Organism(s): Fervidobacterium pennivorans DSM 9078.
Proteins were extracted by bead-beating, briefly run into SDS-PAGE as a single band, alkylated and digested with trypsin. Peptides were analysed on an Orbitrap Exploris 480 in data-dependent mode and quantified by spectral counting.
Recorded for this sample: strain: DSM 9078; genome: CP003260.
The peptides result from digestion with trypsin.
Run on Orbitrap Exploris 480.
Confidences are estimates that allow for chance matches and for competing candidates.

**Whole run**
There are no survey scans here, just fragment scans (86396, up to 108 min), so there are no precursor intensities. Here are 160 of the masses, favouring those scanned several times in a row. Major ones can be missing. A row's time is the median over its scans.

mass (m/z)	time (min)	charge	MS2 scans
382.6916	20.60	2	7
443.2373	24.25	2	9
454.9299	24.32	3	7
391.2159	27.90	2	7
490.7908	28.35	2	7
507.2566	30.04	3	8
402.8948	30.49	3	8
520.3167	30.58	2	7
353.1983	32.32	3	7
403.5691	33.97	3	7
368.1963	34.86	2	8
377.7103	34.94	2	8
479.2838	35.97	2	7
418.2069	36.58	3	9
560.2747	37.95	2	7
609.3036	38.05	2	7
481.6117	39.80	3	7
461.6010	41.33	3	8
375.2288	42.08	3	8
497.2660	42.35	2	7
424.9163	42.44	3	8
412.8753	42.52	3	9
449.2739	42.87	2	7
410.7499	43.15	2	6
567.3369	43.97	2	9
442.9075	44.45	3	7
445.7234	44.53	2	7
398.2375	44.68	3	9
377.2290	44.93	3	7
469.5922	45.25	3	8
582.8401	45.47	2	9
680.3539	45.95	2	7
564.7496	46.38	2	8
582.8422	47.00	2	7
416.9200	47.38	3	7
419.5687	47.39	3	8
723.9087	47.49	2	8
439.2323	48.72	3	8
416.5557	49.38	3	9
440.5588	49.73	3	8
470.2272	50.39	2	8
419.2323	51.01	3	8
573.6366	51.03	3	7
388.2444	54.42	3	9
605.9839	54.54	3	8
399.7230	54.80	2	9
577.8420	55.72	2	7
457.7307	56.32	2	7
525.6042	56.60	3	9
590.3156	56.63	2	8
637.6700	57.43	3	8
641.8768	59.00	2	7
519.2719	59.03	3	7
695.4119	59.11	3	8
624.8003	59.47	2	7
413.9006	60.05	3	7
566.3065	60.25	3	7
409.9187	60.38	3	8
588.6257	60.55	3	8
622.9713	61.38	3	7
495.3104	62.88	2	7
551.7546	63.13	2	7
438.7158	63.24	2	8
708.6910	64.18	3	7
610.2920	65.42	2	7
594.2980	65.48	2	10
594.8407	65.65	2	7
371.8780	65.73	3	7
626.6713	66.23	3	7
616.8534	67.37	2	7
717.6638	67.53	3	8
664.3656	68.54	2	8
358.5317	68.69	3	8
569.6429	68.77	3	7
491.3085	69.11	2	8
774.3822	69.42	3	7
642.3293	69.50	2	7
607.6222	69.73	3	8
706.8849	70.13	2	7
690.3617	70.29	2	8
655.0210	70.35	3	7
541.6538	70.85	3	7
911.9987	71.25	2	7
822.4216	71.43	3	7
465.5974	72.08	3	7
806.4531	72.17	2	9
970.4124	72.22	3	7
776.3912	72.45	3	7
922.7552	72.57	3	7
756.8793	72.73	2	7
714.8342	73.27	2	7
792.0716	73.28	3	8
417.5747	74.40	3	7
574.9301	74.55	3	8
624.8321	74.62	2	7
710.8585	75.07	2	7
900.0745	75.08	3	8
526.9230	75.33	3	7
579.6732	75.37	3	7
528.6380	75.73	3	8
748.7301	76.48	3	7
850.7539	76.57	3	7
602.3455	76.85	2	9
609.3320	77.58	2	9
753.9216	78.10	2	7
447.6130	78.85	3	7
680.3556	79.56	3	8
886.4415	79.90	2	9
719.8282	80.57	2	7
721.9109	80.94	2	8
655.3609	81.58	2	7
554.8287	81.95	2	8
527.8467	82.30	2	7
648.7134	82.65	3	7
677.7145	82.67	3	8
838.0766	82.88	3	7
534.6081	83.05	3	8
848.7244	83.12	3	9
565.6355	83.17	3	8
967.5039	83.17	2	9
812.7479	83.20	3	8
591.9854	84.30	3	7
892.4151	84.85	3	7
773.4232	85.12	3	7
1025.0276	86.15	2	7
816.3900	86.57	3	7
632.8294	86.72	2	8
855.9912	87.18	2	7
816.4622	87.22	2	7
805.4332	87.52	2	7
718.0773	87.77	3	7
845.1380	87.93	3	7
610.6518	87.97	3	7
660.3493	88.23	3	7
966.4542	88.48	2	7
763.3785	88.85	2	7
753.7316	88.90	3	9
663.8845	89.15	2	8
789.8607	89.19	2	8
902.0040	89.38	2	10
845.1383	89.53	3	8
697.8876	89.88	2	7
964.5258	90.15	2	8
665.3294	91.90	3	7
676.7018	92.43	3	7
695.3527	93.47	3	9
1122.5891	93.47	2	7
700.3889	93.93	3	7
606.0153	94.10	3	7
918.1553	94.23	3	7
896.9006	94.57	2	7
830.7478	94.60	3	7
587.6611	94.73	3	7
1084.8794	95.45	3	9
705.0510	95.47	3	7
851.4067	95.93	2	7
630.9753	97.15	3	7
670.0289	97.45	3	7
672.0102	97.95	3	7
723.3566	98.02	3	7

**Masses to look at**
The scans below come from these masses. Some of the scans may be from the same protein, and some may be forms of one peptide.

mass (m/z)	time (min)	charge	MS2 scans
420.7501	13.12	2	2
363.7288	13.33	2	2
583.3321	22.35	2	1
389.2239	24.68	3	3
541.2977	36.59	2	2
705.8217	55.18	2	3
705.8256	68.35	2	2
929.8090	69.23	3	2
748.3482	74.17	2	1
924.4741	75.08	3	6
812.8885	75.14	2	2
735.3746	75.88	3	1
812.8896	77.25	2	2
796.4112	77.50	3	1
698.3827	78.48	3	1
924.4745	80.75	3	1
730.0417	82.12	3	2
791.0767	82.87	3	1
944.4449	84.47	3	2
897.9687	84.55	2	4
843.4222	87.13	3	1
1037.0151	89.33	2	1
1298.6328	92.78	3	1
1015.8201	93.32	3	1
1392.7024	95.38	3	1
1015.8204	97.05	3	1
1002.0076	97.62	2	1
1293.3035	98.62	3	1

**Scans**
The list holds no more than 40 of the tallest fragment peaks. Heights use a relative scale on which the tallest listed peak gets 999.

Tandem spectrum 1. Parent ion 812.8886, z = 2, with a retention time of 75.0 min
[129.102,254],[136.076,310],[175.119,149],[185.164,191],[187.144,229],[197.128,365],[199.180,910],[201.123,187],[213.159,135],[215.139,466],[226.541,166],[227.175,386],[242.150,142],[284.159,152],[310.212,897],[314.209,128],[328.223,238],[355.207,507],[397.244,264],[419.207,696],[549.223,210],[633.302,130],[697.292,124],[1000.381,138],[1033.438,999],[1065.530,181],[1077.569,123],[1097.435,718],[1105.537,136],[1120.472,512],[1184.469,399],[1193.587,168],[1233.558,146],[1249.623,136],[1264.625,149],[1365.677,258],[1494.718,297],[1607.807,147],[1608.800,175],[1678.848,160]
Interpretation: LTLLSPGMDYDPM[Oxidation]R (95%)
Peak labels: y9-CH4SO at 1033.438; LL-CO internal at 199.180; b3-H2O at 310.212; y9 at 1097.435; y3 at 419.207; y10-CH4SO at 1120.472; y3-CH4SO at 355.207; b2 at 215.139; y10 at 1184.469; LL internal at 227.175; b2-H2O at 197.128; imm. Y at 136.076; b3 at 328.223; a2 at 187.144; y9++ at 549.223; LS internal at 201.123; y1 at 175.119; y11-CH4SO at 1233.558; y8 at 1000.381; y5-CH4SO at 633.302; LLS internal at 314.209; y5 at 697.292

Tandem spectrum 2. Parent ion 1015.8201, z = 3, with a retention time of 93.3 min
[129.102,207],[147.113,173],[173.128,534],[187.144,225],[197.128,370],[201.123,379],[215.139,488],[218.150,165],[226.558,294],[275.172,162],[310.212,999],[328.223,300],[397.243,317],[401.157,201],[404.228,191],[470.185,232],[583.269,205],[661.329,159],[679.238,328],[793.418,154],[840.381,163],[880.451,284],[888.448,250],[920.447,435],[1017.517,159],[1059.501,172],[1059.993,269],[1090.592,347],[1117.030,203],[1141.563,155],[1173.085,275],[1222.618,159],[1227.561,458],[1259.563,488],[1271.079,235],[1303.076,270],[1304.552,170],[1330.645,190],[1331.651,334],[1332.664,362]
Relative to scan 1, this peptide measures about 1420.68 Da heavier. The peaks in common include that scan's b2 and b3. Shifted by that mass, divided by the ion's charge: that scan's y9++ to 1259.563 (y21++ here).
Interpretation: LTLLSPGMDYDPMRAQTAM[Oxidation]YIEQWAK (65%) or LTLLSPGMDYDPM[Oxidation]RAQTAMYIEQWAK (20%)
Peak labels for the leading candidate: b3-H2O at 310.212; b2 at 215.139; y21++ at 1259.563; y21-CH4SO++ at 1227.561; y15++ at 920.447; y2-NH3 at 201.123; b2-H2O at 197.128; PGMDYD internal at 679.238; b3 at 328.223; y22++ at 1303.076; y15-CH4SO++ at 888.448; y22-CH4SO++ at 1271.079; a2 at 187.144; y1-H2O at 129.102; y3 at 404.228; y1 at 147.113; y17++ at 1059.501; y2 at 218.150; y5 at 661.329

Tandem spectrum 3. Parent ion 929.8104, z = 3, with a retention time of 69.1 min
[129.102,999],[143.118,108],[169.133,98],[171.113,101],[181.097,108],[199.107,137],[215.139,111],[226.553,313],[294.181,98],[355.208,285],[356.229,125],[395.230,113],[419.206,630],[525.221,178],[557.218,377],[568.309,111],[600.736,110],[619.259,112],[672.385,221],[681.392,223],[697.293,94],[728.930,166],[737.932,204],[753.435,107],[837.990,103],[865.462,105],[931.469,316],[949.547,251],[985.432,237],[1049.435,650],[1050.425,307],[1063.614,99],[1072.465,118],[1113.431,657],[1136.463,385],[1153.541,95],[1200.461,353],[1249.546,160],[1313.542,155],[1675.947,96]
Interpretation: GLKGPDGKPVPTLTLLSPGM[Oxidation]DYDPM[Oxidation]R (90%)
Peak labels: y9 at 1113.431; y9-CH4SO at 1049.435; y3 at 419.206; y10-CH4SO at 1136.463; y9++ at 557.218; y10 at 1200.461; y3-CH4SO at 355.208; b10 at 949.547; b14++ at 681.392; b14-H2O++ at 672.385; b15++ at 737.932; y9-CH4SO++ at 525.221; b15-H2O++ at 728.930; y11-CH4SO at 1249.546; y11 at 1313.542; PT internal at 199.107; b4 at 356.229; PVPT internal at 395.230; TL internal at 215.139; b6 at 568.309; y10++ at 600.736; a2 at 143.118; PT-H2O internal at 181.097; b17++ at 837.990; b2 at 171.113; PVP internal at 294.181; y5 at 697.293

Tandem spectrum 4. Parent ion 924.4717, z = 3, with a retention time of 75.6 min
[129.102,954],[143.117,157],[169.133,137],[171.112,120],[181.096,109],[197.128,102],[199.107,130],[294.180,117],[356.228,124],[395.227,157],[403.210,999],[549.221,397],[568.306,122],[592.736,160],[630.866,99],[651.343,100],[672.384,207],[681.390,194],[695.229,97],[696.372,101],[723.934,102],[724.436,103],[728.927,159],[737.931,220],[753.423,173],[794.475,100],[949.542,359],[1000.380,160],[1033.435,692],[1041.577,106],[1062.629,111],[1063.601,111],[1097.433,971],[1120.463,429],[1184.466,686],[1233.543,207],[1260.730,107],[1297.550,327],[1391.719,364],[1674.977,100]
Against scan 3, this peptide measures about 16.02 Da lighter. Shared peaks include scan 3's b2, b4, b6, b10, b14++ and b15++. Moved by the same mass, divided by the ion's charge: that scan's y9 to 1097.433, y9++ to 549.221, y10 to 1184.466, y10++ to 592.736, y11 to 1297.550.
Interpretation: GLKGPDGKPVPTLTLLSPGM[Oxidation]DYDPMR (90%)
Peak labels: y3 at 403.210; y9 at 1097.433; y9-CH4SO at 1033.435; y10 at 1184.466; y10-CH4SO at 1120.463; y9++ at 549.221; b10 at 949.542; y11 at 1297.550; b15++ at 737.931; y11-CH4SO at 1233.543; b14-H2O++ at 672.384; b14++ at 681.390; b8 at 753.423; y8 at 1000.380; y10++ at 592.736; b15-H2O++ at 728.927; PVPT internal at 395.227; a2 at 143.117; PV-CO internal at 169.133; PT internal at 199.107; b4 at 356.228; b6 at 568.306; b2 at 171.112; PVP internal at 294.180; PT-H2O internal at 181.096; b13 at 1260.730; PV internal at 197.128; b17 at 1674.977; b16++ at 794.475; b13++ at 630.866; PGM[Oxidation]DYD internal at 695.229

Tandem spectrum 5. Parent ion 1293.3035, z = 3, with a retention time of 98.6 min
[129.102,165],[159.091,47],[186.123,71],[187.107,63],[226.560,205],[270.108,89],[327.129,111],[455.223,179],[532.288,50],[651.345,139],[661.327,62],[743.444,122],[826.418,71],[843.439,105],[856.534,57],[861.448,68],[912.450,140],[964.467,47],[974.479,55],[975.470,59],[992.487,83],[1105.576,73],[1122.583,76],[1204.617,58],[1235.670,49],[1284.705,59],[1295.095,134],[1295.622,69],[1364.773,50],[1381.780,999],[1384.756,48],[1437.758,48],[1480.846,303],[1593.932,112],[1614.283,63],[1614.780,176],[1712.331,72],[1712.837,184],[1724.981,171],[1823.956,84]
Interpretation: GPDGKPVPTLTLLSPGMDYDPMRAQTAMYIEQWAK (60%)
Peak labels: y30++ M+1 at 1712.837; b5 at 455.223; y28++ M+1 at 1614.780; y1-H2O at 129.102; y15++ at 912.450; b7 at 651.345; y22++ at 1295.095; b4 at 327.129; b3 at 270.108; y30++ at 1712.331; y28++ at 1614.283; y5 at 661.327; y4 at 532.288; imm. W at 159.091

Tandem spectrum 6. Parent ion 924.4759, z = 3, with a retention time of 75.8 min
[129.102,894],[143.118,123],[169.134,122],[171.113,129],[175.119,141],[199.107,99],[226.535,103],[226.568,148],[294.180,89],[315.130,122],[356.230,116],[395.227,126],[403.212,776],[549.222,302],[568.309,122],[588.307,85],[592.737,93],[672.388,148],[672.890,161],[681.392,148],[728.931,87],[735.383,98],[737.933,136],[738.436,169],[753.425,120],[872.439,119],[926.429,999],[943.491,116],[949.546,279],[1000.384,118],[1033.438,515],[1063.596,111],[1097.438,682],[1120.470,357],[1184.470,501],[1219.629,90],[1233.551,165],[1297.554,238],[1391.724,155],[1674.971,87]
Same precursor as scan 4 and at about the same time. Recurring here: scan 4's b17, y3, y8, y9, y9++, y10, y10++ and y11.
Interpretation: GLKGPDGKPVPTLTLLSPGM[Oxidation]DYDPMR (90%)
Peak labels: y3 at 403.212; y9 at 1097.438; y9-CH4SO at 1033.438; y10 at 1184.470; y10-CH4SO at 1120.470; y9++ at 549.222; b10 at 949.546; y11 at 1297.554; b15++ M+1 at 738.436; y11-CH4SO at 1233.551; b14-H2O++ M+1 at 672.890; b14-H2O++ at 672.388; b14++ at 681.392; y1 at 175.119; b15++ at 737.933; b2 at 171.113; PVPT internal at 395.227; a2 at 143.118; b6 at 568.309; b8 at 753.425; y8 at 1000.384; b4 at 356.230; PT internal at 199.107; y10++ at 592.737; PVP internal at 294.180; b15-H2O++ at 728.931; b17 at 1674.971

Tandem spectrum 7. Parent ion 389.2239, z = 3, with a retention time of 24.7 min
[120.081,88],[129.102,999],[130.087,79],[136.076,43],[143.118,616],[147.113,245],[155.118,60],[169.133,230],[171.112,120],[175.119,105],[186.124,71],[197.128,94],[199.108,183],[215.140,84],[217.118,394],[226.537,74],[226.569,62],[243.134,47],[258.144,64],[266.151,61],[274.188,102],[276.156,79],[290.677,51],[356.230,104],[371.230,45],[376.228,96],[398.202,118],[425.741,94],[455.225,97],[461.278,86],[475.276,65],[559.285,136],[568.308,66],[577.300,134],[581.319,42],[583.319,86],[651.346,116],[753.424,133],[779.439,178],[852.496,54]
Relative to scan 4, the neutral mass is about 1605.74 Da lighter. The peaks in common include scan 4's b2, b4, b6 and b8.
Interpretation: GLKGPDGKPVPT (99%)
Peak labels: a2 at 143.118; y2 at 217.118; y2-H2O at 199.108; b8 at 753.424; b2 at 171.112; KGPD internal at 398.202; b4 at 356.230; b9++ at 425.741; b6 at 568.308; b10++ at 475.276; y6-H2O++ at 290.677

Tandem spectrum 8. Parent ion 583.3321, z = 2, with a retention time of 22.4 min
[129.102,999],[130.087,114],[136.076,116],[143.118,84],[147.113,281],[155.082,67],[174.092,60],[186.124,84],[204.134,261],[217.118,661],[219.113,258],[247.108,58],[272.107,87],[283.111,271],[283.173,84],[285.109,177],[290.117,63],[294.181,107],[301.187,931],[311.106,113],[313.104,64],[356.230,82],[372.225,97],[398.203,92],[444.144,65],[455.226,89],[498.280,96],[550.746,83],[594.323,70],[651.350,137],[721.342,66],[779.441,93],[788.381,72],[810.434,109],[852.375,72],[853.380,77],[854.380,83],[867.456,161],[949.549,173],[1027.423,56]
Interpretation: GIKGAKETAYK (90%)
Peak labels: y1-H2O at 129.102; y1 at 147.113; y8 at 867.456; imm. Y at 136.076; y1-NH3 at 130.087; y7 at 810.434; y9++ at 498.280; a2 at 143.118; b4 at 356.230

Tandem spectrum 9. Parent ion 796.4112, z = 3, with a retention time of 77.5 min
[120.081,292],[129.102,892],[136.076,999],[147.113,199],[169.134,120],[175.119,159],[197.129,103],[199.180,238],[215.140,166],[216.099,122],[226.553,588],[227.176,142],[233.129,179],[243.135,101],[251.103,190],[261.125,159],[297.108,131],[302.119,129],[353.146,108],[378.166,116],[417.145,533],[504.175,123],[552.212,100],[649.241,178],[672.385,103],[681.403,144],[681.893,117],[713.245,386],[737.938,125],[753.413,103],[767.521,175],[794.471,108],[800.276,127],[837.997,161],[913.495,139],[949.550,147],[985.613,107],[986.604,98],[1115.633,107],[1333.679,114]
Against scan 4, the neutral mass is about 384.18 Da lighter. The peaks in common include scan 4's b8, b10, b14++, b15++ and b16++. Moved by the same mass: scan 4's y9 to 713.245 (y6 here), y10 to 800.276 (y7 here).
Interpretation: GLKGPDGKPVPTLTLLSPGM[Oxidation]DYD (70%) or GLKGPDGKPVPTLTLLSP[Oxidation]GMDYD (20%)
Peak labels for the leading candidate: imm. Y at 136.076; PGM[Oxidation]D internal at 417.145; y6 at 713.245; b17++ at 837.997; b10 at 949.550; b14++ at 681.403; y2 at 297.108; PGM[Oxidation] internal at 302.119; y7 at 800.276; b15++ at 737.938; b16++ at 794.471; b14-H2O++ at 672.385; b8 at 753.413

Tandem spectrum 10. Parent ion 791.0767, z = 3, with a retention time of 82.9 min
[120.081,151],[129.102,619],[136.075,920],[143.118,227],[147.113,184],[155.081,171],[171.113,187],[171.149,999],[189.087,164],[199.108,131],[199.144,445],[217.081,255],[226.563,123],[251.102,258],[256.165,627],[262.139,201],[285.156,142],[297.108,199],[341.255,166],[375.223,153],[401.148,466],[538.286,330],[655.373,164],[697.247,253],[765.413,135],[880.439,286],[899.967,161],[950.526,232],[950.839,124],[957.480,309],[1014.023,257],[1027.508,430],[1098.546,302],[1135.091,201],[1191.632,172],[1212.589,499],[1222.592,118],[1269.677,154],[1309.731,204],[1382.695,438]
Interpretation: GLKGPDGKPVPTLTLLSPGMDYD (50%)
Peak labels: imm. Y at 136.075; y6 at 697.247; a2 at 143.118; y2 at 297.108; b2 at 171.113

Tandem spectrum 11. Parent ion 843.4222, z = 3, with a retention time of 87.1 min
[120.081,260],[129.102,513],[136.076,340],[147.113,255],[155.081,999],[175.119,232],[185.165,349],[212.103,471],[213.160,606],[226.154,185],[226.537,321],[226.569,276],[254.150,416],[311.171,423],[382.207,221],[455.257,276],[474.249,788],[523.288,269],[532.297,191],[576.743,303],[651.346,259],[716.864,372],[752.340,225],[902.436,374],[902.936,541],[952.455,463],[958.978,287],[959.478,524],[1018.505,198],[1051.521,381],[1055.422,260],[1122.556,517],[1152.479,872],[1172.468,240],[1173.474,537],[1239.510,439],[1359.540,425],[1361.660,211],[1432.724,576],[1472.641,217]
Interpretation: GPDGKPVPTLTLLSPGMDYDPMRA (90%)
Peak labels: b2 at 155.081; y10 at 1152.479; y4 at 474.249; y11 at 1239.510; imm. Y at 136.076; y10++ at 576.743; b11-H2O++ at 523.288; y9 at 1055.422; b7 at 651.346; y6 at 752.340; b11++ at 532.297

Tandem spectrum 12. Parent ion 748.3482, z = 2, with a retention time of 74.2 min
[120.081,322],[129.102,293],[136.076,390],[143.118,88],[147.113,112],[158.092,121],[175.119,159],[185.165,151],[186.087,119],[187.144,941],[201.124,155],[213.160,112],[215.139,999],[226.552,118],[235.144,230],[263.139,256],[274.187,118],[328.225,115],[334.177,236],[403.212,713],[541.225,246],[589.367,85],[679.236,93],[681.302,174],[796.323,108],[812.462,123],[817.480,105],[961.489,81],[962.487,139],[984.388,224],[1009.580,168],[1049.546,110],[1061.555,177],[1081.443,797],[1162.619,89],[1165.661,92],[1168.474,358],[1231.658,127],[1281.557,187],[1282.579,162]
Interpretation: TLLSPGMDYDPMR (99%)
Peak labels: b2 at 215.139; a2 at 187.144; y9 at 1081.443; y3 at 403.212; imm. Y at 136.076; y10 at 1168.474; y9++ at 541.225; y8 at 984.388; y11 at 1281.557; y5 at 681.302; y1 at 175.119; LS internal at 201.124; y1-NH3 at 158.092; b3 at 328.225; y6 at 796.323; PGMDYD internal at 679.236

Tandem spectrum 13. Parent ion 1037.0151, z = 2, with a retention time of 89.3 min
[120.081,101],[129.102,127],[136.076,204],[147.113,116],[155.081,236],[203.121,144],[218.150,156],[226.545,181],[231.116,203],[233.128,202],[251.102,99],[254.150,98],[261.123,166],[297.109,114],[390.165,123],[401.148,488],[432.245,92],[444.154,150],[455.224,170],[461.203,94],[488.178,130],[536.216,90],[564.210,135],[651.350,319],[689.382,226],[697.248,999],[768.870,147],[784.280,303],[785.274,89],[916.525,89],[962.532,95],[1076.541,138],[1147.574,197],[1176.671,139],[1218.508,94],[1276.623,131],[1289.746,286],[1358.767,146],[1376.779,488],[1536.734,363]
Compared with scan 11, this peptide measures about 455.23 Da lighter. Recurring here: that scan's b2 and b7. Moved by the same mass: scan 11's y6 to 297.109 (y2 here), y10 to 697.248 (y6 here), y11 to 784.280 (y7 here).
Interpretation: GPDGKPVPTLTLLSPGMDYD (90%)
Peak labels: y6 at 697.248; b14 at 1376.779; PGMD internal at 401.148; b7 at 651.350; y7 at 784.280; b13 at 1289.746; b2 at 155.081; imm. Y at 136.076; b5 at 455.224; b14-H2O at 1358.767; b12 at 1176.671; PGMDY internal at 564.210; y2 at 297.109; b10 at 962.532

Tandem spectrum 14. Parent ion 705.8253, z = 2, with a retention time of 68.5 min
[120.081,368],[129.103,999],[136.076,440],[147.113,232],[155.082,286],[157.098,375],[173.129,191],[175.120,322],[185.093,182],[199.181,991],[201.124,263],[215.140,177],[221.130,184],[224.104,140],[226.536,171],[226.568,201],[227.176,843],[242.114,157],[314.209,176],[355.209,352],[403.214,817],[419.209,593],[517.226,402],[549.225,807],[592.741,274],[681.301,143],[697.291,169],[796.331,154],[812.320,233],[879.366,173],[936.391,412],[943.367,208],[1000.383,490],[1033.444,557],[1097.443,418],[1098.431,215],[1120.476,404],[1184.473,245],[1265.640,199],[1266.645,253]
Compared with scan 1, this peptide measures about 214.13 Da lighter. Recurring here: that scan's y1, y8, y9, y9++ and y10.
Interpretation: LLSPGM[Oxidation]DYDPMR (70%) or LLSPGMDYDPM[Oxidation]R (25%)
Peak labels for the leading candidate: a2 at 199.181; b2 at 227.176; y3 at 403.214; y9++ at 549.225; y9-CH4SO at 1033.444; y8 at 1000.383; imm. Y at 136.076; y9 at 1097.443; y8-CH4SO at 936.391; y10-CH4SO at 1120.476; y9-CH4SO++ at 517.226; SP-CO internal at 157.098; y1 at 175.120; PG internal at 155.082; y10++ at 592.741; LS internal at 201.124; y10 at 1184.473; y7 at 943.367; LS-CO internal at 173.129; SP internal at 185.093; b3 at 314.209; y7-CH4SO at 879.366; SPG internal at 242.114; y6 at 796.331; y5 at 681.301; SPG-H2O internal at 224.104

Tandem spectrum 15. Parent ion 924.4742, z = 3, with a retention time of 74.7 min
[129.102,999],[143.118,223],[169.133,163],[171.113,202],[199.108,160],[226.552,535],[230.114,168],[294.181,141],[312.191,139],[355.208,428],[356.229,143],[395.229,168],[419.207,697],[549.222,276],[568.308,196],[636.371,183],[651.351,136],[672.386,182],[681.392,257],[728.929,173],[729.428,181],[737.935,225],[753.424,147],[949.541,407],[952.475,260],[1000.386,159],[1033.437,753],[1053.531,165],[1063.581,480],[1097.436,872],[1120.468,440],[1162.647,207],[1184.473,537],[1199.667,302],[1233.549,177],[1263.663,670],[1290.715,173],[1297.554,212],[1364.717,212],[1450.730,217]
Same precursor as scan 6. A modification may sit on another residue here, which would move the fragments between the two sites. The peaks in common include that scan's b10, b14++, b15++, y8, y9, y9++, y10 and y11.
Interpretation: GLKGPDGKPVPTLTLLSPGMDYDPM[Oxidation]R (90%)
Peak labels: y9 at 1097.436; y9-CH4SO at 1033.437; y3 at 419.207; y10 at 1184.473; y10-CH4SO at 1120.468; y3-CH4SO at 355.208; b10 at 949.541; y9++ at 549.222; y17-H2O++ at 952.475; b14++ at 681.392; b15++ at 737.935; a2 at 143.118; y11 at 1297.554; b2 at 171.113; b6 at 568.308; b14-H2O++ at 672.386; b15-NH3++ at 729.428; y11-CH4SO at 1233.549; b15-H2O++ at 728.929; PVPT internal at 395.229; PT internal at 199.108; y8 at 1000.386; b8 at 753.424; b4 at 356.229; PVP internal at 294.181; PTL internal at 312.191

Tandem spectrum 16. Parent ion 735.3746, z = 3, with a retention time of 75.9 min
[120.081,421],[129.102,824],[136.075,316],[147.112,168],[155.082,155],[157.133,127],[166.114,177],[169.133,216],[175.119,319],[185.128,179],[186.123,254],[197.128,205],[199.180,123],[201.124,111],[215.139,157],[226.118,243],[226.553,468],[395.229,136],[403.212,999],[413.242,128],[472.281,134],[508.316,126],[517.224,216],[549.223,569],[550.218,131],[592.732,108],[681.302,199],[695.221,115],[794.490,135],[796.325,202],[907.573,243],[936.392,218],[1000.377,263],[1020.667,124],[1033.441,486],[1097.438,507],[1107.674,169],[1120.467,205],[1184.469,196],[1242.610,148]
Against scan 4, this peptide measures about 567.29 Da lighter. Recurring here: scan 4's y3, y8, y9, y9++, y10 and y10++. Shifted by that mass: scan 4's b17 to 1107.674 (b11 here).
Interpretation: GKPVPTLTLLSPGM[Oxidation]DYDPMR (95%)
Peak labels: y3 at 403.212; y9++ at 549.223; y9 at 1097.438; y9-CH4SO at 1033.441; y1 at 175.119; imm. Y at 136.075; y8 at 1000.377; b2 at 186.123; y8-CH4SO at 936.392; y9-CH4SO++ at 517.224; PV-CO internal at 169.133; PV internal at 197.128; y10-CH4SO at 1120.467; y6 at 796.325; y5 at 681.302; y10 at 1184.469; b11 at 1107.674; TL internal at 215.139; PG internal at 155.082; PVPT internal at 395.229; PTLT internal at 413.242; PVPTL internal at 508.316; LS internal at 201.124; y10++ at 592.732

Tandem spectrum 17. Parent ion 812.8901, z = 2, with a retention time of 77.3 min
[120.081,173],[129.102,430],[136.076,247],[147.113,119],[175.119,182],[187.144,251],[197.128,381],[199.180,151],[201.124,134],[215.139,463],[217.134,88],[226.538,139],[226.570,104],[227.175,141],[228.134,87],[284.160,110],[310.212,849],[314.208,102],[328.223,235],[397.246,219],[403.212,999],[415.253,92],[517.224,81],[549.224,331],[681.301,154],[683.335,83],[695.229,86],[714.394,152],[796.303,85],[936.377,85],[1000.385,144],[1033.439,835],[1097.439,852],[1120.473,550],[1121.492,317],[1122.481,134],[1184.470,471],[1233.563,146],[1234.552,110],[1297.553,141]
The same precursor as scan 1, but 2 min later. A modification may sit on another residue here, which would move the fragments between the two sites. The peaks in common include that scan's b2, b3, y1, y8, y9, y9++ and y10.
Interpretation: LTLLSPGM[Oxidation]DYDPMR (98%)
Peak labels: y3 at 403.212; y9 at 1097.439; b3-H2O at 310.212; y9-CH4SO at 1033.439; y10-CH4SO at 1120.473; y10 at 1184.470; b2 at 215.139; b2-H2O at 197.128; y9++ at 549.224; a2 at 187.144; imm. Y at 136.076; b3 at 328.223; y1 at 175.119; y5 at 681.301; LL-CO internal at 199.180; y11-CH4SO at 1233.563; y8 at 1000.385; y11 at 1297.553; LL internal at 227.175; LS internal at 201.124; LLS internal at 314.208; TLLS internal at 415.253; y9-CH4SO++ at 517.224

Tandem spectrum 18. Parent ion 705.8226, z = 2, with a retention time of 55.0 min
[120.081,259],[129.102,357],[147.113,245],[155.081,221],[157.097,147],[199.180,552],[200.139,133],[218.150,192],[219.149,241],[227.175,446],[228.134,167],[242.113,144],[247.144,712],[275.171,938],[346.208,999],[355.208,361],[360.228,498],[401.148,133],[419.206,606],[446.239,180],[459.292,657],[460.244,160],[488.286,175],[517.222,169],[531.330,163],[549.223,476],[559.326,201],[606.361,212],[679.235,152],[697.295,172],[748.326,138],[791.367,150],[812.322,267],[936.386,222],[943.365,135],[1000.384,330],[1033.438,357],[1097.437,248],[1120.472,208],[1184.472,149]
Against scan 1, the neutral mass is about 214.13 Da lighter. The peaks in common include scan 1's y3, y5, y8, y9, y9++ and y10.
Interpretation: LLSPGMDYDPM[Oxidation]R (98%)
Peak labels: y3 at 419.206; a2 at 199.180; y9++ at 549.223; b2 at 227.175; y3-CH4SO at 355.208; y9-CH4SO at 1033.438; y8 at 1000.384; y6 at 812.322; y9 at 1097.437; y8-CH4SO at 936.386; y10-CH4SO at 1120.472; y5 at 697.295; y9-CH4SO++ at 517.222; PGMDYD internal at 679.235; y10 at 1184.472; SPG internal at 242.113; y6-CH4SO at 748.326; y7 at 943.365; PGMD internal at 401.148

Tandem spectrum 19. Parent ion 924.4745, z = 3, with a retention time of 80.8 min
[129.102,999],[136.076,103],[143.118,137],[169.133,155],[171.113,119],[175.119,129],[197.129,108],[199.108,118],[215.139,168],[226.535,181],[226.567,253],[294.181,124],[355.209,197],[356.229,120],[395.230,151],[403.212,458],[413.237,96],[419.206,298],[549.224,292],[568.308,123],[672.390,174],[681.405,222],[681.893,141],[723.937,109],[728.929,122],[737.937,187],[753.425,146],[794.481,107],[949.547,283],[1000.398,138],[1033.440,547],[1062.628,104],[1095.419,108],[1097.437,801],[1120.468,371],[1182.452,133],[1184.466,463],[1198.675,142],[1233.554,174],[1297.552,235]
The same precursor as scan 15, but 6 min later. A modification may sit on another residue here, which would move the fragments between the two sites. Shared peaks include scan 15's b8, b10, b15++, y8, y9, y9++, y10 and y11.
Interpretation: GLKGPDGKPVPTLTLLSPGM[Oxidation]DYDPMR (80%) or GLKGPDGKPVPTLTLLSPGMDYDPM[Oxidation]R (10%)
Peak labels for the leading candidate: y9 at 1097.437; y9-CH4SO at 1033.440; y10 at 1184.466; y3 at 403.212; y10-CH4SO at 1120.468; y9++ at 549.224; b10 at 949.547; y11 at 1297.552; b15++ at 737.937; b14-H2O++ at 672.390; y11-CH4SO at 1233.554; TL internal at 215.139; PV-CO internal at 169.133; PVPT internal at 395.230; b8 at 753.425; y8 at 1000.398; a2 at 143.118; y1 at 175.119; PVP internal at 294.181; b6 at 568.308; b15-H2O++ at 728.929; b4 at 356.229; b2 at 171.113; PT internal at 199.108; PV internal at 197.129; b16++ at 794.481; imm. Y at 136.076; PTLT internal at 413.237

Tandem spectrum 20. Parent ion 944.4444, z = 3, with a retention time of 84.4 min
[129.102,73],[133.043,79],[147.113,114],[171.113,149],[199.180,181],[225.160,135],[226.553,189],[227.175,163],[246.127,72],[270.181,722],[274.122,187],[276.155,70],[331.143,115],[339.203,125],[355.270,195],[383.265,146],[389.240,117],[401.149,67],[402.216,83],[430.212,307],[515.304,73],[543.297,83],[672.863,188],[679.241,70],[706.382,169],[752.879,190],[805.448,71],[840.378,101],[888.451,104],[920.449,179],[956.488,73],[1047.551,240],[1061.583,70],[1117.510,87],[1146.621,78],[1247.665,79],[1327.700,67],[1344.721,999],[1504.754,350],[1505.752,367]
Interpretation: LLSPGMDYDPMRAQTAM[Oxidation]YIEQWAK (35%) or LLSPGMDYDPM[Oxidation]RAQTAMYIEQWAK (15%) or LLSPGMDYDPMRAQTAMYIEQW[Oxidation]AK (10%)
Peak labels for the leading candidate: a2 at 199.180; y15++ at 920.449; b2 at 227.175; y1 at 147.113; y15-CH4SO++ at 888.451; y1-H2O at 129.102

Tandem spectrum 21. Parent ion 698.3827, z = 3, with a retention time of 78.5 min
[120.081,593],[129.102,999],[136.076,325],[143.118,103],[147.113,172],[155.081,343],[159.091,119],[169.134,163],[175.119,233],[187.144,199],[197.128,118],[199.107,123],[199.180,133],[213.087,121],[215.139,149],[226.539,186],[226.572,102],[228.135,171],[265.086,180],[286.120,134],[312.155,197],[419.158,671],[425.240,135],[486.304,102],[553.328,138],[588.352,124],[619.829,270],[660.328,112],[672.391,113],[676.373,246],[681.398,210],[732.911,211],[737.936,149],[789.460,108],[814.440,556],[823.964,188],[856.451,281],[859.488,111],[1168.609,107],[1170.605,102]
Relative to scan 4, this peptide measures about 678.27 Da lighter. The peaks in common include that scan's b14++ and b15++. Moved by the same mass: scan 4's y9 to 419.158 (y4 here).
Interpretation: GLKGPDGKPVPTLTLLSPGMD (60%)
Peak labels: y4 at 419.158; b14++ at 681.398; y2 at 265.086; b15++ at 737.936; b14-H2O++ at 672.391; a2 at 143.118

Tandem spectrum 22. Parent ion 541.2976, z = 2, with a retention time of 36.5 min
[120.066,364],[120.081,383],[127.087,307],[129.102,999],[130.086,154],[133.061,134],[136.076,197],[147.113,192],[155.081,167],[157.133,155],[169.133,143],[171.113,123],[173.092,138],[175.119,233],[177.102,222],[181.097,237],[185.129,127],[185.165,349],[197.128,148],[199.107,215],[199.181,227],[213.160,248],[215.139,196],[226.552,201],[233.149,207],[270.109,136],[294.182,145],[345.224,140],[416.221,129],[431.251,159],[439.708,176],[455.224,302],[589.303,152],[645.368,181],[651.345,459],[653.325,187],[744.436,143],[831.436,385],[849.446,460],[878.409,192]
Compared with scan 13, the neutral mass is about 991.43 Da lighter. Recurring here: that scan's b2, b5 and b7.
Interpretation: GPDGKPVPTLT (99%)
Peak labels: b9 at 849.446; b7 at 651.345; b9-H2O at 831.436; y1 at 120.066; a2 at 127.087; b5 at 455.224; y2 at 233.149; y2-H2O at 215.139; b2 at 155.081; y4 at 431.251; PVP internal at 294.182; b3 at 270.109; b9-H2O++ at 416.221

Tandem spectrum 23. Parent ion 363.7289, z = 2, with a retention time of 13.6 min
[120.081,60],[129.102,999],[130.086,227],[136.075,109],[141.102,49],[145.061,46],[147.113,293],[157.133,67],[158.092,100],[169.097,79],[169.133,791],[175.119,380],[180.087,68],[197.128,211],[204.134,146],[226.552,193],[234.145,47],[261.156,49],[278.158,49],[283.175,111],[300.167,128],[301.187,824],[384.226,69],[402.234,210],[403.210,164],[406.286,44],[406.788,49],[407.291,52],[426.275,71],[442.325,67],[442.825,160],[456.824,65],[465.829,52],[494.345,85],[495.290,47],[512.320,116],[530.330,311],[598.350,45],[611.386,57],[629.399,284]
Interpretation: PVKTPGK (99%)
Peak labels: y1-H2O at 129.102; y3 at 301.187; a2 at 169.133; y5 at 530.330; y1 at 147.113; y6 at 629.399; y1-NH3 at 130.086; b2 at 197.128; y4 at 402.234; y2 at 204.134; y5-H2O at 512.320; y3-H2O at 283.175; b4 at 426.275; y4-H2O at 384.226; y6-H2O at 611.386

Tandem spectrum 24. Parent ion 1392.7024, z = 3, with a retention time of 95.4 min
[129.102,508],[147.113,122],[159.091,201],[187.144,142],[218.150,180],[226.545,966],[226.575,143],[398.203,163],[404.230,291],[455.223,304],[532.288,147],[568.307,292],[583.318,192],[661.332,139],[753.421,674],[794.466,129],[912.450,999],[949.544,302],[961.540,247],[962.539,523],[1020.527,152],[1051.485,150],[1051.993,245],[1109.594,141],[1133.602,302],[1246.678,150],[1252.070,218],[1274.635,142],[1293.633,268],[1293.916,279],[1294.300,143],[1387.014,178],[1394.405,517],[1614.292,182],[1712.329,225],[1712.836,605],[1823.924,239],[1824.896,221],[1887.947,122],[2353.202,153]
Compared with scan 6, the neutral mass is about 1404.68 Da heavier. The peaks in common include that scan's b6, b8 and b10.
Interpretation: GLKGPDGKPVPTLTLLSPGMDYDPMRAQTAMYIEQWAK (90%)
Peak labels: y15++ at 912.450; b8 at 753.421; y30++ M+1 at 1712.836; y1-H2O at 129.102; b10 at 949.544; b6 at 568.307; y3 at 404.230; y17++ M+1 at 1051.993; y30++ at 1712.329; imm. W at 159.091; y28++ at 1614.292; y2 at 218.150; prec-NH3+++ at 1387.014; KGPD internal at 398.203; b23 at 2353.202; y17++ at 1051.485; y4 at 532.288; y5 at 661.332; b16++ at 794.466; y1 at 147.113

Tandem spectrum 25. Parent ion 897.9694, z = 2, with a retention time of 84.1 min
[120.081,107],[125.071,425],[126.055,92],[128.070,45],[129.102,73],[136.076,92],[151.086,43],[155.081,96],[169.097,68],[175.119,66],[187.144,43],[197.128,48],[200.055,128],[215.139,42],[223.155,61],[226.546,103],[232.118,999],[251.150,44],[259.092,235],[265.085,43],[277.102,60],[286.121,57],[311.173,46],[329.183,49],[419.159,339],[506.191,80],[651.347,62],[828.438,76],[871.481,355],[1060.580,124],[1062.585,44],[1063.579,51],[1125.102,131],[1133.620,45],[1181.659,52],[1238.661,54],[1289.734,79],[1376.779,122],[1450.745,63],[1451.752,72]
Compared with scan 13, this peptide measures about 278.09 Da lighter. The peaks in common include scan 13's b2, b7 and b14. Shifted by that mass: scan 13's y6 to 419.159 (y4 here), y7 to 506.191 (y5 here).
Interpretation: GPDGKPVPTLTLLSPGMD (90%)
Peak labels: y4 at 419.159; b14 at 1376.779; b2 at 155.081; y5 at 506.191; b7 at 651.347; b11 at 1063.579; y2 at 265.085

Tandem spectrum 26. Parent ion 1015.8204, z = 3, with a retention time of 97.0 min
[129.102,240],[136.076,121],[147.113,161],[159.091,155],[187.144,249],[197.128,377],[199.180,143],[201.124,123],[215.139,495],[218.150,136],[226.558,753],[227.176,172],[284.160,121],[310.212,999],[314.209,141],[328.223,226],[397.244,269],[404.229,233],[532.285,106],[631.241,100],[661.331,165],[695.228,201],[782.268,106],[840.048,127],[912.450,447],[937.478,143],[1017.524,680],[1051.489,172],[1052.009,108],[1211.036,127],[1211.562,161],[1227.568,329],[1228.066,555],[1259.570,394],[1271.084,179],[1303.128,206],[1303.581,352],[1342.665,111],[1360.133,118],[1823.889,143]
Relative to scan 17, the neutral mass is about 1420.67 Da heavier. Recurring here: that scan's b2 and b3. Shifted by that mass, divided by the ion's charge: that scan's y3 to 1823.889 (y15 here), y9++ to 1259.570 (y21++ here).
Interpretation: LTLLSPGM[Oxidation]DYDPMRAQTAMYIEQWAK (85%)
Peak labels: b3-H2O at 310.212; y21-CH4SO++ M+1 at 1228.066; b2 at 215.139; y15++ at 912.450; y21++ at 1259.570; b2-H2O at 197.128; y21-CH4SO++ at 1227.568; a2 at 187.144; y1-H2O at 129.102; y3 at 404.229; b3 at 328.223; LL internal at 227.176; y17++ at 1051.489; y5 at 661.331; y1 at 147.113; imm. W at 159.091; LL-CO internal at 199.180; y7 at 937.478; y15 at 1823.889; LLS internal at 314.209; y2 at 218.150; y20++ at 1211.036; y2-NH3 at 201.124; imm. Y at 136.076; y4 at 532.285

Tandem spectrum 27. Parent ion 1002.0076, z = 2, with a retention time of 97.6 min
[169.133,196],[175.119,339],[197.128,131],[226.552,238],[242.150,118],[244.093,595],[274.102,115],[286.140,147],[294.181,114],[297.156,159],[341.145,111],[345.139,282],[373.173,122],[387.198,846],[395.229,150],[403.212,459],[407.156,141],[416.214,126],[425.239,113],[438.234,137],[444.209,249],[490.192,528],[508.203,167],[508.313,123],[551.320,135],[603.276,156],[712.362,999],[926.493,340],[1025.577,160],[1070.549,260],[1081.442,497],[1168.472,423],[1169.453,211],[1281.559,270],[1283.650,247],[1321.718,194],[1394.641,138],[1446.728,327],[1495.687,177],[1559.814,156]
Compared with scan 12, this peptide measures about 507.32 Da heavier. Shared peaks include scan 12's y1, y3, y9, y10 and y11.
Interpretation: PVPTLTLLSPGMDYDPMR (90%)
Peak labels: y9 at 1081.442; y3 at 403.212; y10 at 1168.472; y1 at 175.119; y11 at 1281.559; a2 at 169.133; y13 at 1495.687; b4 at 395.229; y12 at 1394.641; b2 at 197.128; b5 at 508.313; b3 at 294.181

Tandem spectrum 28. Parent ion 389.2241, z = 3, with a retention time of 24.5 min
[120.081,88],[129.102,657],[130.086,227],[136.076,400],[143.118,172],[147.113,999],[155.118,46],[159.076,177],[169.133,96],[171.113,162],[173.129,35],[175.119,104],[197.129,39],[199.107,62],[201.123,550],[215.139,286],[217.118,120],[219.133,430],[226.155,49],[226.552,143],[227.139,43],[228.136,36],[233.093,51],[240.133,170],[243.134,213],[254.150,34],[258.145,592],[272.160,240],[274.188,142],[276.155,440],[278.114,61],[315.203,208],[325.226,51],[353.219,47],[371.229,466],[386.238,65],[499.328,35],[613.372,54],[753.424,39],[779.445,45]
Same precursor as scan 7 and at about the same time. The peaks in common include that scan's b2, b8 and y2.
Interpretation: GLKGPDGKPVPT (55%)
Peak labels: a2 at 143.118; b2 at 171.113; y2 at 217.118; y2-H2O at 199.107; b8 at 753.424

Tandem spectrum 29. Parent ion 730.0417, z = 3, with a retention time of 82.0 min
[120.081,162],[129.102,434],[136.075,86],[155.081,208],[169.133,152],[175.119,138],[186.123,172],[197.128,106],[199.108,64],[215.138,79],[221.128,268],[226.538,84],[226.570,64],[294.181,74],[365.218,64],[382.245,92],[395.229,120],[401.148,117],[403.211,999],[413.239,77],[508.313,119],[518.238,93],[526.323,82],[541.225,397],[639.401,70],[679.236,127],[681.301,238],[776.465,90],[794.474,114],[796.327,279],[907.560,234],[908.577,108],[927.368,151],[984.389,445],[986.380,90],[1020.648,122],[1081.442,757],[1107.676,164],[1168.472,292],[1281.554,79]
Compared with scan 16, this peptide measures about 16.00 Da lighter. Recurring here: scan 16's b2, b11, y1, y3, y5 and y6. Shifted by that mass, divided by the ion's charge: scan 16's y8 to 984.389, y9 to 1081.442, y9++ to 541.225, y10 to 1168.472.
Interpretation: GKPVPTLTLLSPGMDYDPMR (99%)
Peak labels: y3 at 403.211; y9 at 1081.442; y8 at 984.389; y9++ at 541.225; y10 at 1168.472; y6 at 796.327; y5 at 681.301; b9 at 907.560; PG internal at 155.081; b2 at 186.123; b11 at 1107.676; PV-CO internal at 169.133; y7 at 927.368; y1 at 175.119; PGMDYD internal at 679.236; b10 at 1020.648; PVPT internal at 395.229; PVPTL internal at 508.313; PGMD internal at 401.148; b8 at 794.474; PV internal at 197.128; y4 at 518.238; b4 at 382.245; b8-H2O at 776.465; imm. Y at 136.075; PTLTL internal at 526.323; y11 at 1281.554; TL internal at 215.138; PTLT internal at 413.239; PVP internal at 294.181; b4-NH3 at 365.218; PT internal at 199.108

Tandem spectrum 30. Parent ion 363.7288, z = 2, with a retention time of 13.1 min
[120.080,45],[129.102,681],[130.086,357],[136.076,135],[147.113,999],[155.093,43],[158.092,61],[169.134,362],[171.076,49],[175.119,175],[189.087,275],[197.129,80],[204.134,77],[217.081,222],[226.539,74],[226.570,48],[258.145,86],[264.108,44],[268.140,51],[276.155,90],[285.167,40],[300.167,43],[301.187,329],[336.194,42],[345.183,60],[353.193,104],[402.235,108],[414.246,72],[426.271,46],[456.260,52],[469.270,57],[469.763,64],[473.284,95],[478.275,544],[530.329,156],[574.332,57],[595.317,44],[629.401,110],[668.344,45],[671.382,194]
Same precursor as scan 23. Recurring here: scan 23's b2, b4, y1, y2, y3, y4, y5 and y6.
Interpretation: PVKTPGK (99%)
Peak labels: y1 at 147.113; y1-H2O at 129.102; a2 at 169.134; y1-NH3 at 130.086; y3 at 301.187; y5 at 530.329; y6 at 629.401; y4 at 402.235; b2 at 197.129; y2 at 204.134; b4 at 426.271

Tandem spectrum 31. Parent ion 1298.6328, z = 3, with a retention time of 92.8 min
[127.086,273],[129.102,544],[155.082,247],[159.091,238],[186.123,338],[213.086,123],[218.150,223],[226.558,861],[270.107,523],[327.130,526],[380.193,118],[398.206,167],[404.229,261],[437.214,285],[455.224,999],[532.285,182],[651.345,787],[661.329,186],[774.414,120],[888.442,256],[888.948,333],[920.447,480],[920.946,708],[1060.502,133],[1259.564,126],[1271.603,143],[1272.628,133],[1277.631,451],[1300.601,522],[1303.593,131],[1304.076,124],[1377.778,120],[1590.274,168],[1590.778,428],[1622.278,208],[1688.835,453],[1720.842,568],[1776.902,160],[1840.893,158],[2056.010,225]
Relative to scan 26, this peptide measures about 848.44 Da heavier. Shared peaks include scan 26's y2, y3, y4, y5 and y21++.
Interpretation: GPDGKPVPTLTLLSPGMDYDPMRAQTAM[Oxidation]YIEQWAK (55%) or GPDGKPVPTLTLLSPGMDYDPM[Oxidation]RAQTAMYIEQWAK (30%)
Peak labels for the leading candidate: b5 at 455.224; b7 at 651.345; y15++ M+1 at 920.946; y1-H2O at 129.102; b4 at 327.130; b3 at 270.107; y15++ at 920.447; y28-CH4SO++ M+1 at 1590.778; GK internal at 186.123; y15-CH4SO++ M+1 at 888.948; b5-H2O at 437.214; a2 at 127.086; y3 at 404.229; y15-CH4SO++ at 888.442; b2 at 155.082; imm. W at 159.091; y2 at 218.150; y28++ at 1622.278; y5 at 661.329; y4 at 532.285; y28-CH4SO++ at 1590.274; PDGK internal at 398.206; b18 at 1776.902; y21++ at 1259.564; PD internal at 213.086; y6 at 774.414

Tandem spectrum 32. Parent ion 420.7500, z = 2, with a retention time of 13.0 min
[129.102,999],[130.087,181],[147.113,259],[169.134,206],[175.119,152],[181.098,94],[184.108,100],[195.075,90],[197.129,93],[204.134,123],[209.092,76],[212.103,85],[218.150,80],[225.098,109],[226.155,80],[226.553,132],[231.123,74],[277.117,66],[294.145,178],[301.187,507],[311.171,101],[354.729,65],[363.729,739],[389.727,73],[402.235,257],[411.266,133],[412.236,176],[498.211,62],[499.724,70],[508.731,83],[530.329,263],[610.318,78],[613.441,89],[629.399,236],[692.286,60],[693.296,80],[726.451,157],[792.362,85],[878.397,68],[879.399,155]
Compared with scan 23, this peptide measures about 114.04 Da heavier. Shared peaks include that scan's y1, y2, y3, y4, y5 and y6. Moved by the same mass: scan 23's b2 to 311.171 (b3 here).
Interpretation: NPVKTPGK (99%)
Peak labels: y1-H2O at 129.102; y7++ at 363.729; y3 at 301.187; y5 at 530.329; y1 at 147.113; y4 at 402.235; y6 at 629.399; PV-CO internal at 169.134; y1-NH3 at 130.087; b3-NH3 at 294.145; prec-NH3++ at 412.236; y7 at 726.451; y2 at 204.134; b3 at 311.171; a2 at 184.108; PV internal at 197.129; b2-NH3 at 195.075; b2 at 212.103

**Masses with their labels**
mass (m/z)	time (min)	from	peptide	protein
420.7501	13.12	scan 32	NPVKTPGK	ABC-type dipeptide transport system, periplasmic component (H9UDD8)
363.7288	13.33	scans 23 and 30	PVKTPGK	ABC-type dipeptide transport system, periplasmic component (H9UDD8)
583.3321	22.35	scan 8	GIKGAKETAYK	-
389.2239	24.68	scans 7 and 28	GLKGPDGKPVPT	ABC-type dipeptide transport system, periplasmic component (H9UDD8)
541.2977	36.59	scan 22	GPDGKPVPTLT	ABC-type dipeptide transport system, periplasmic component (H9UDD8)
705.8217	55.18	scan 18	LLSPGMDYDPM[Oxidation]R	ABC-type dipeptide transport system, periplasmic component (H9UDD8)
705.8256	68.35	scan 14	LLSPGM[Oxidation]DYDPMR (site uncertain)	ABC-type dipeptide transport system, periplasmic component (H9UDD8)
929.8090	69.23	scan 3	GLKGPDGKPVPTLTLLSPGM[Oxidation]DYDPM[Oxidation]R	ABC-type dipeptide transport system, periplasmic component (H9UDD8)
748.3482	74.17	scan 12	TLLSPGMDYDPMR	ABC-type dipeptide transport system, periplasmic component (H9UDD8)
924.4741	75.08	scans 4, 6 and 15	GLKGPDGKPVPTLTLLSPGM[Oxidation]DYDPMR	ABC-type dipeptide transport system, periplasmic component (H9UDD8)
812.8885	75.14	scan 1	LTLLSPGMDYDPM[Oxidation]R	ABC-type dipeptide transport system, periplasmic component (H9UDD8)
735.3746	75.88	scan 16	GKPVPTLTLLSPGM[Oxidation]DYDPMR	ABC-type dipeptide transport system, periplasmic component (H9UDD8)
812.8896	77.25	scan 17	LTLLSPGM[Oxidation]DYDPMR	ABC-type dipeptide transport system, periplasmic component (H9UDD8)
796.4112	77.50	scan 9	GLKGPDGKPVPTLTLLSPGM[Oxidation]DYD (site uncertain)	ABC-type dipeptide transport system, periplasmic component (H9UDD8)
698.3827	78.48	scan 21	GLKGPDGKPVPTLTLLSPGMD (uncertain)	ABC-type dipeptide transport system, periplasmic component (H9UDD8), if the peptide is right
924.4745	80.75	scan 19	GLKGPDGKPVPTLTLLSPGM[Oxidation]DYDPMR (site uncertain)	ABC-type dipeptide transport system, periplasmic component (H9UDD8)
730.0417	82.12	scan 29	GKPVPTLTLLSPGMDYDPMR	ABC-type dipeptide transport system, periplasmic component (H9UDD8)
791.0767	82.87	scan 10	GLKGPDGKPVPTLTLLSPGMDYD (uncertain)	ABC-type dipeptide transport system, periplasmic component (H9UDD8), if the peptide is right
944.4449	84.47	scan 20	LLSPGMDYDPMRAQTAM[Oxidation]YIEQWAK (only a guess)	ABC-type dipeptide transport system, periplasmic component (H9UDD8), if the peptide is right
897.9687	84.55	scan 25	GPDGKPVPTLTLLSPGMD	ABC-type dipeptide transport system, periplasmic component (H9UDD8)
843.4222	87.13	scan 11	GPDGKPVPTLTLLSPGMDYDPMRA	ABC-type dipeptide transport system, periplasmic component (H9UDD8)
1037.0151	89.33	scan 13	GPDGKPVPTLTLLSPGMDYD	ABC-type dipeptide transport system, periplasmic component (H9UDD8)
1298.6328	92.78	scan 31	GPDGKPVPTLTLLSPGMDYDPMRAQTAM[Oxidation]YIEQWAK (site uncertain)	ABC-type dipeptide transport system, periplasmic component (H9UDD8)
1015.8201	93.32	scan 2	LTLLSPGMDYDPMRAQTAM[Oxidation]YIEQWAK (site uncertain)	ABC-type dipeptide transport system, periplasmic component (H9UDD8)
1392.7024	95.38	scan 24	GLKGPDGKPVPTLTLLSPGMDYDPMRAQTAMYIEQWAK	ABC-type dipeptide transport system, periplasmic component (H9UDD8)
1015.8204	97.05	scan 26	LTLLSPGM[Oxidation]DYDPMRAQTAMYIEQWAK	ABC-type dipeptide transport system, periplasmic component (H9UDD8)
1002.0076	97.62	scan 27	PVPTLTLLSPGMDYDPMR	ABC-type dipeptide transport system, periplasmic component (H9UDD8)
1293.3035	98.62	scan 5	GPDGKPVPTLTLLSPGMDYDPMRAQTAMYIEQWAK (uncertain)	ABC-type dipeptide transport system, periplasmic component (H9UDD8), if the peptide is right

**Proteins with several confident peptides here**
- Scans 1, 2, 3, 4, 6, 7, 9, 11, 12, 13, 14, 15, 16, 17, 18, 19, 22, 23, 24, 25, 26, 27, 29, 30, 31 and 32: 17 peptides of ABC-type dipeptide transport system, periplasmic component (Ferpe_1462, H9UDD8). These scans cover residues 419-464 of its 604 residues. Scans 5, 10, 20, 21 and 28 may belong here too.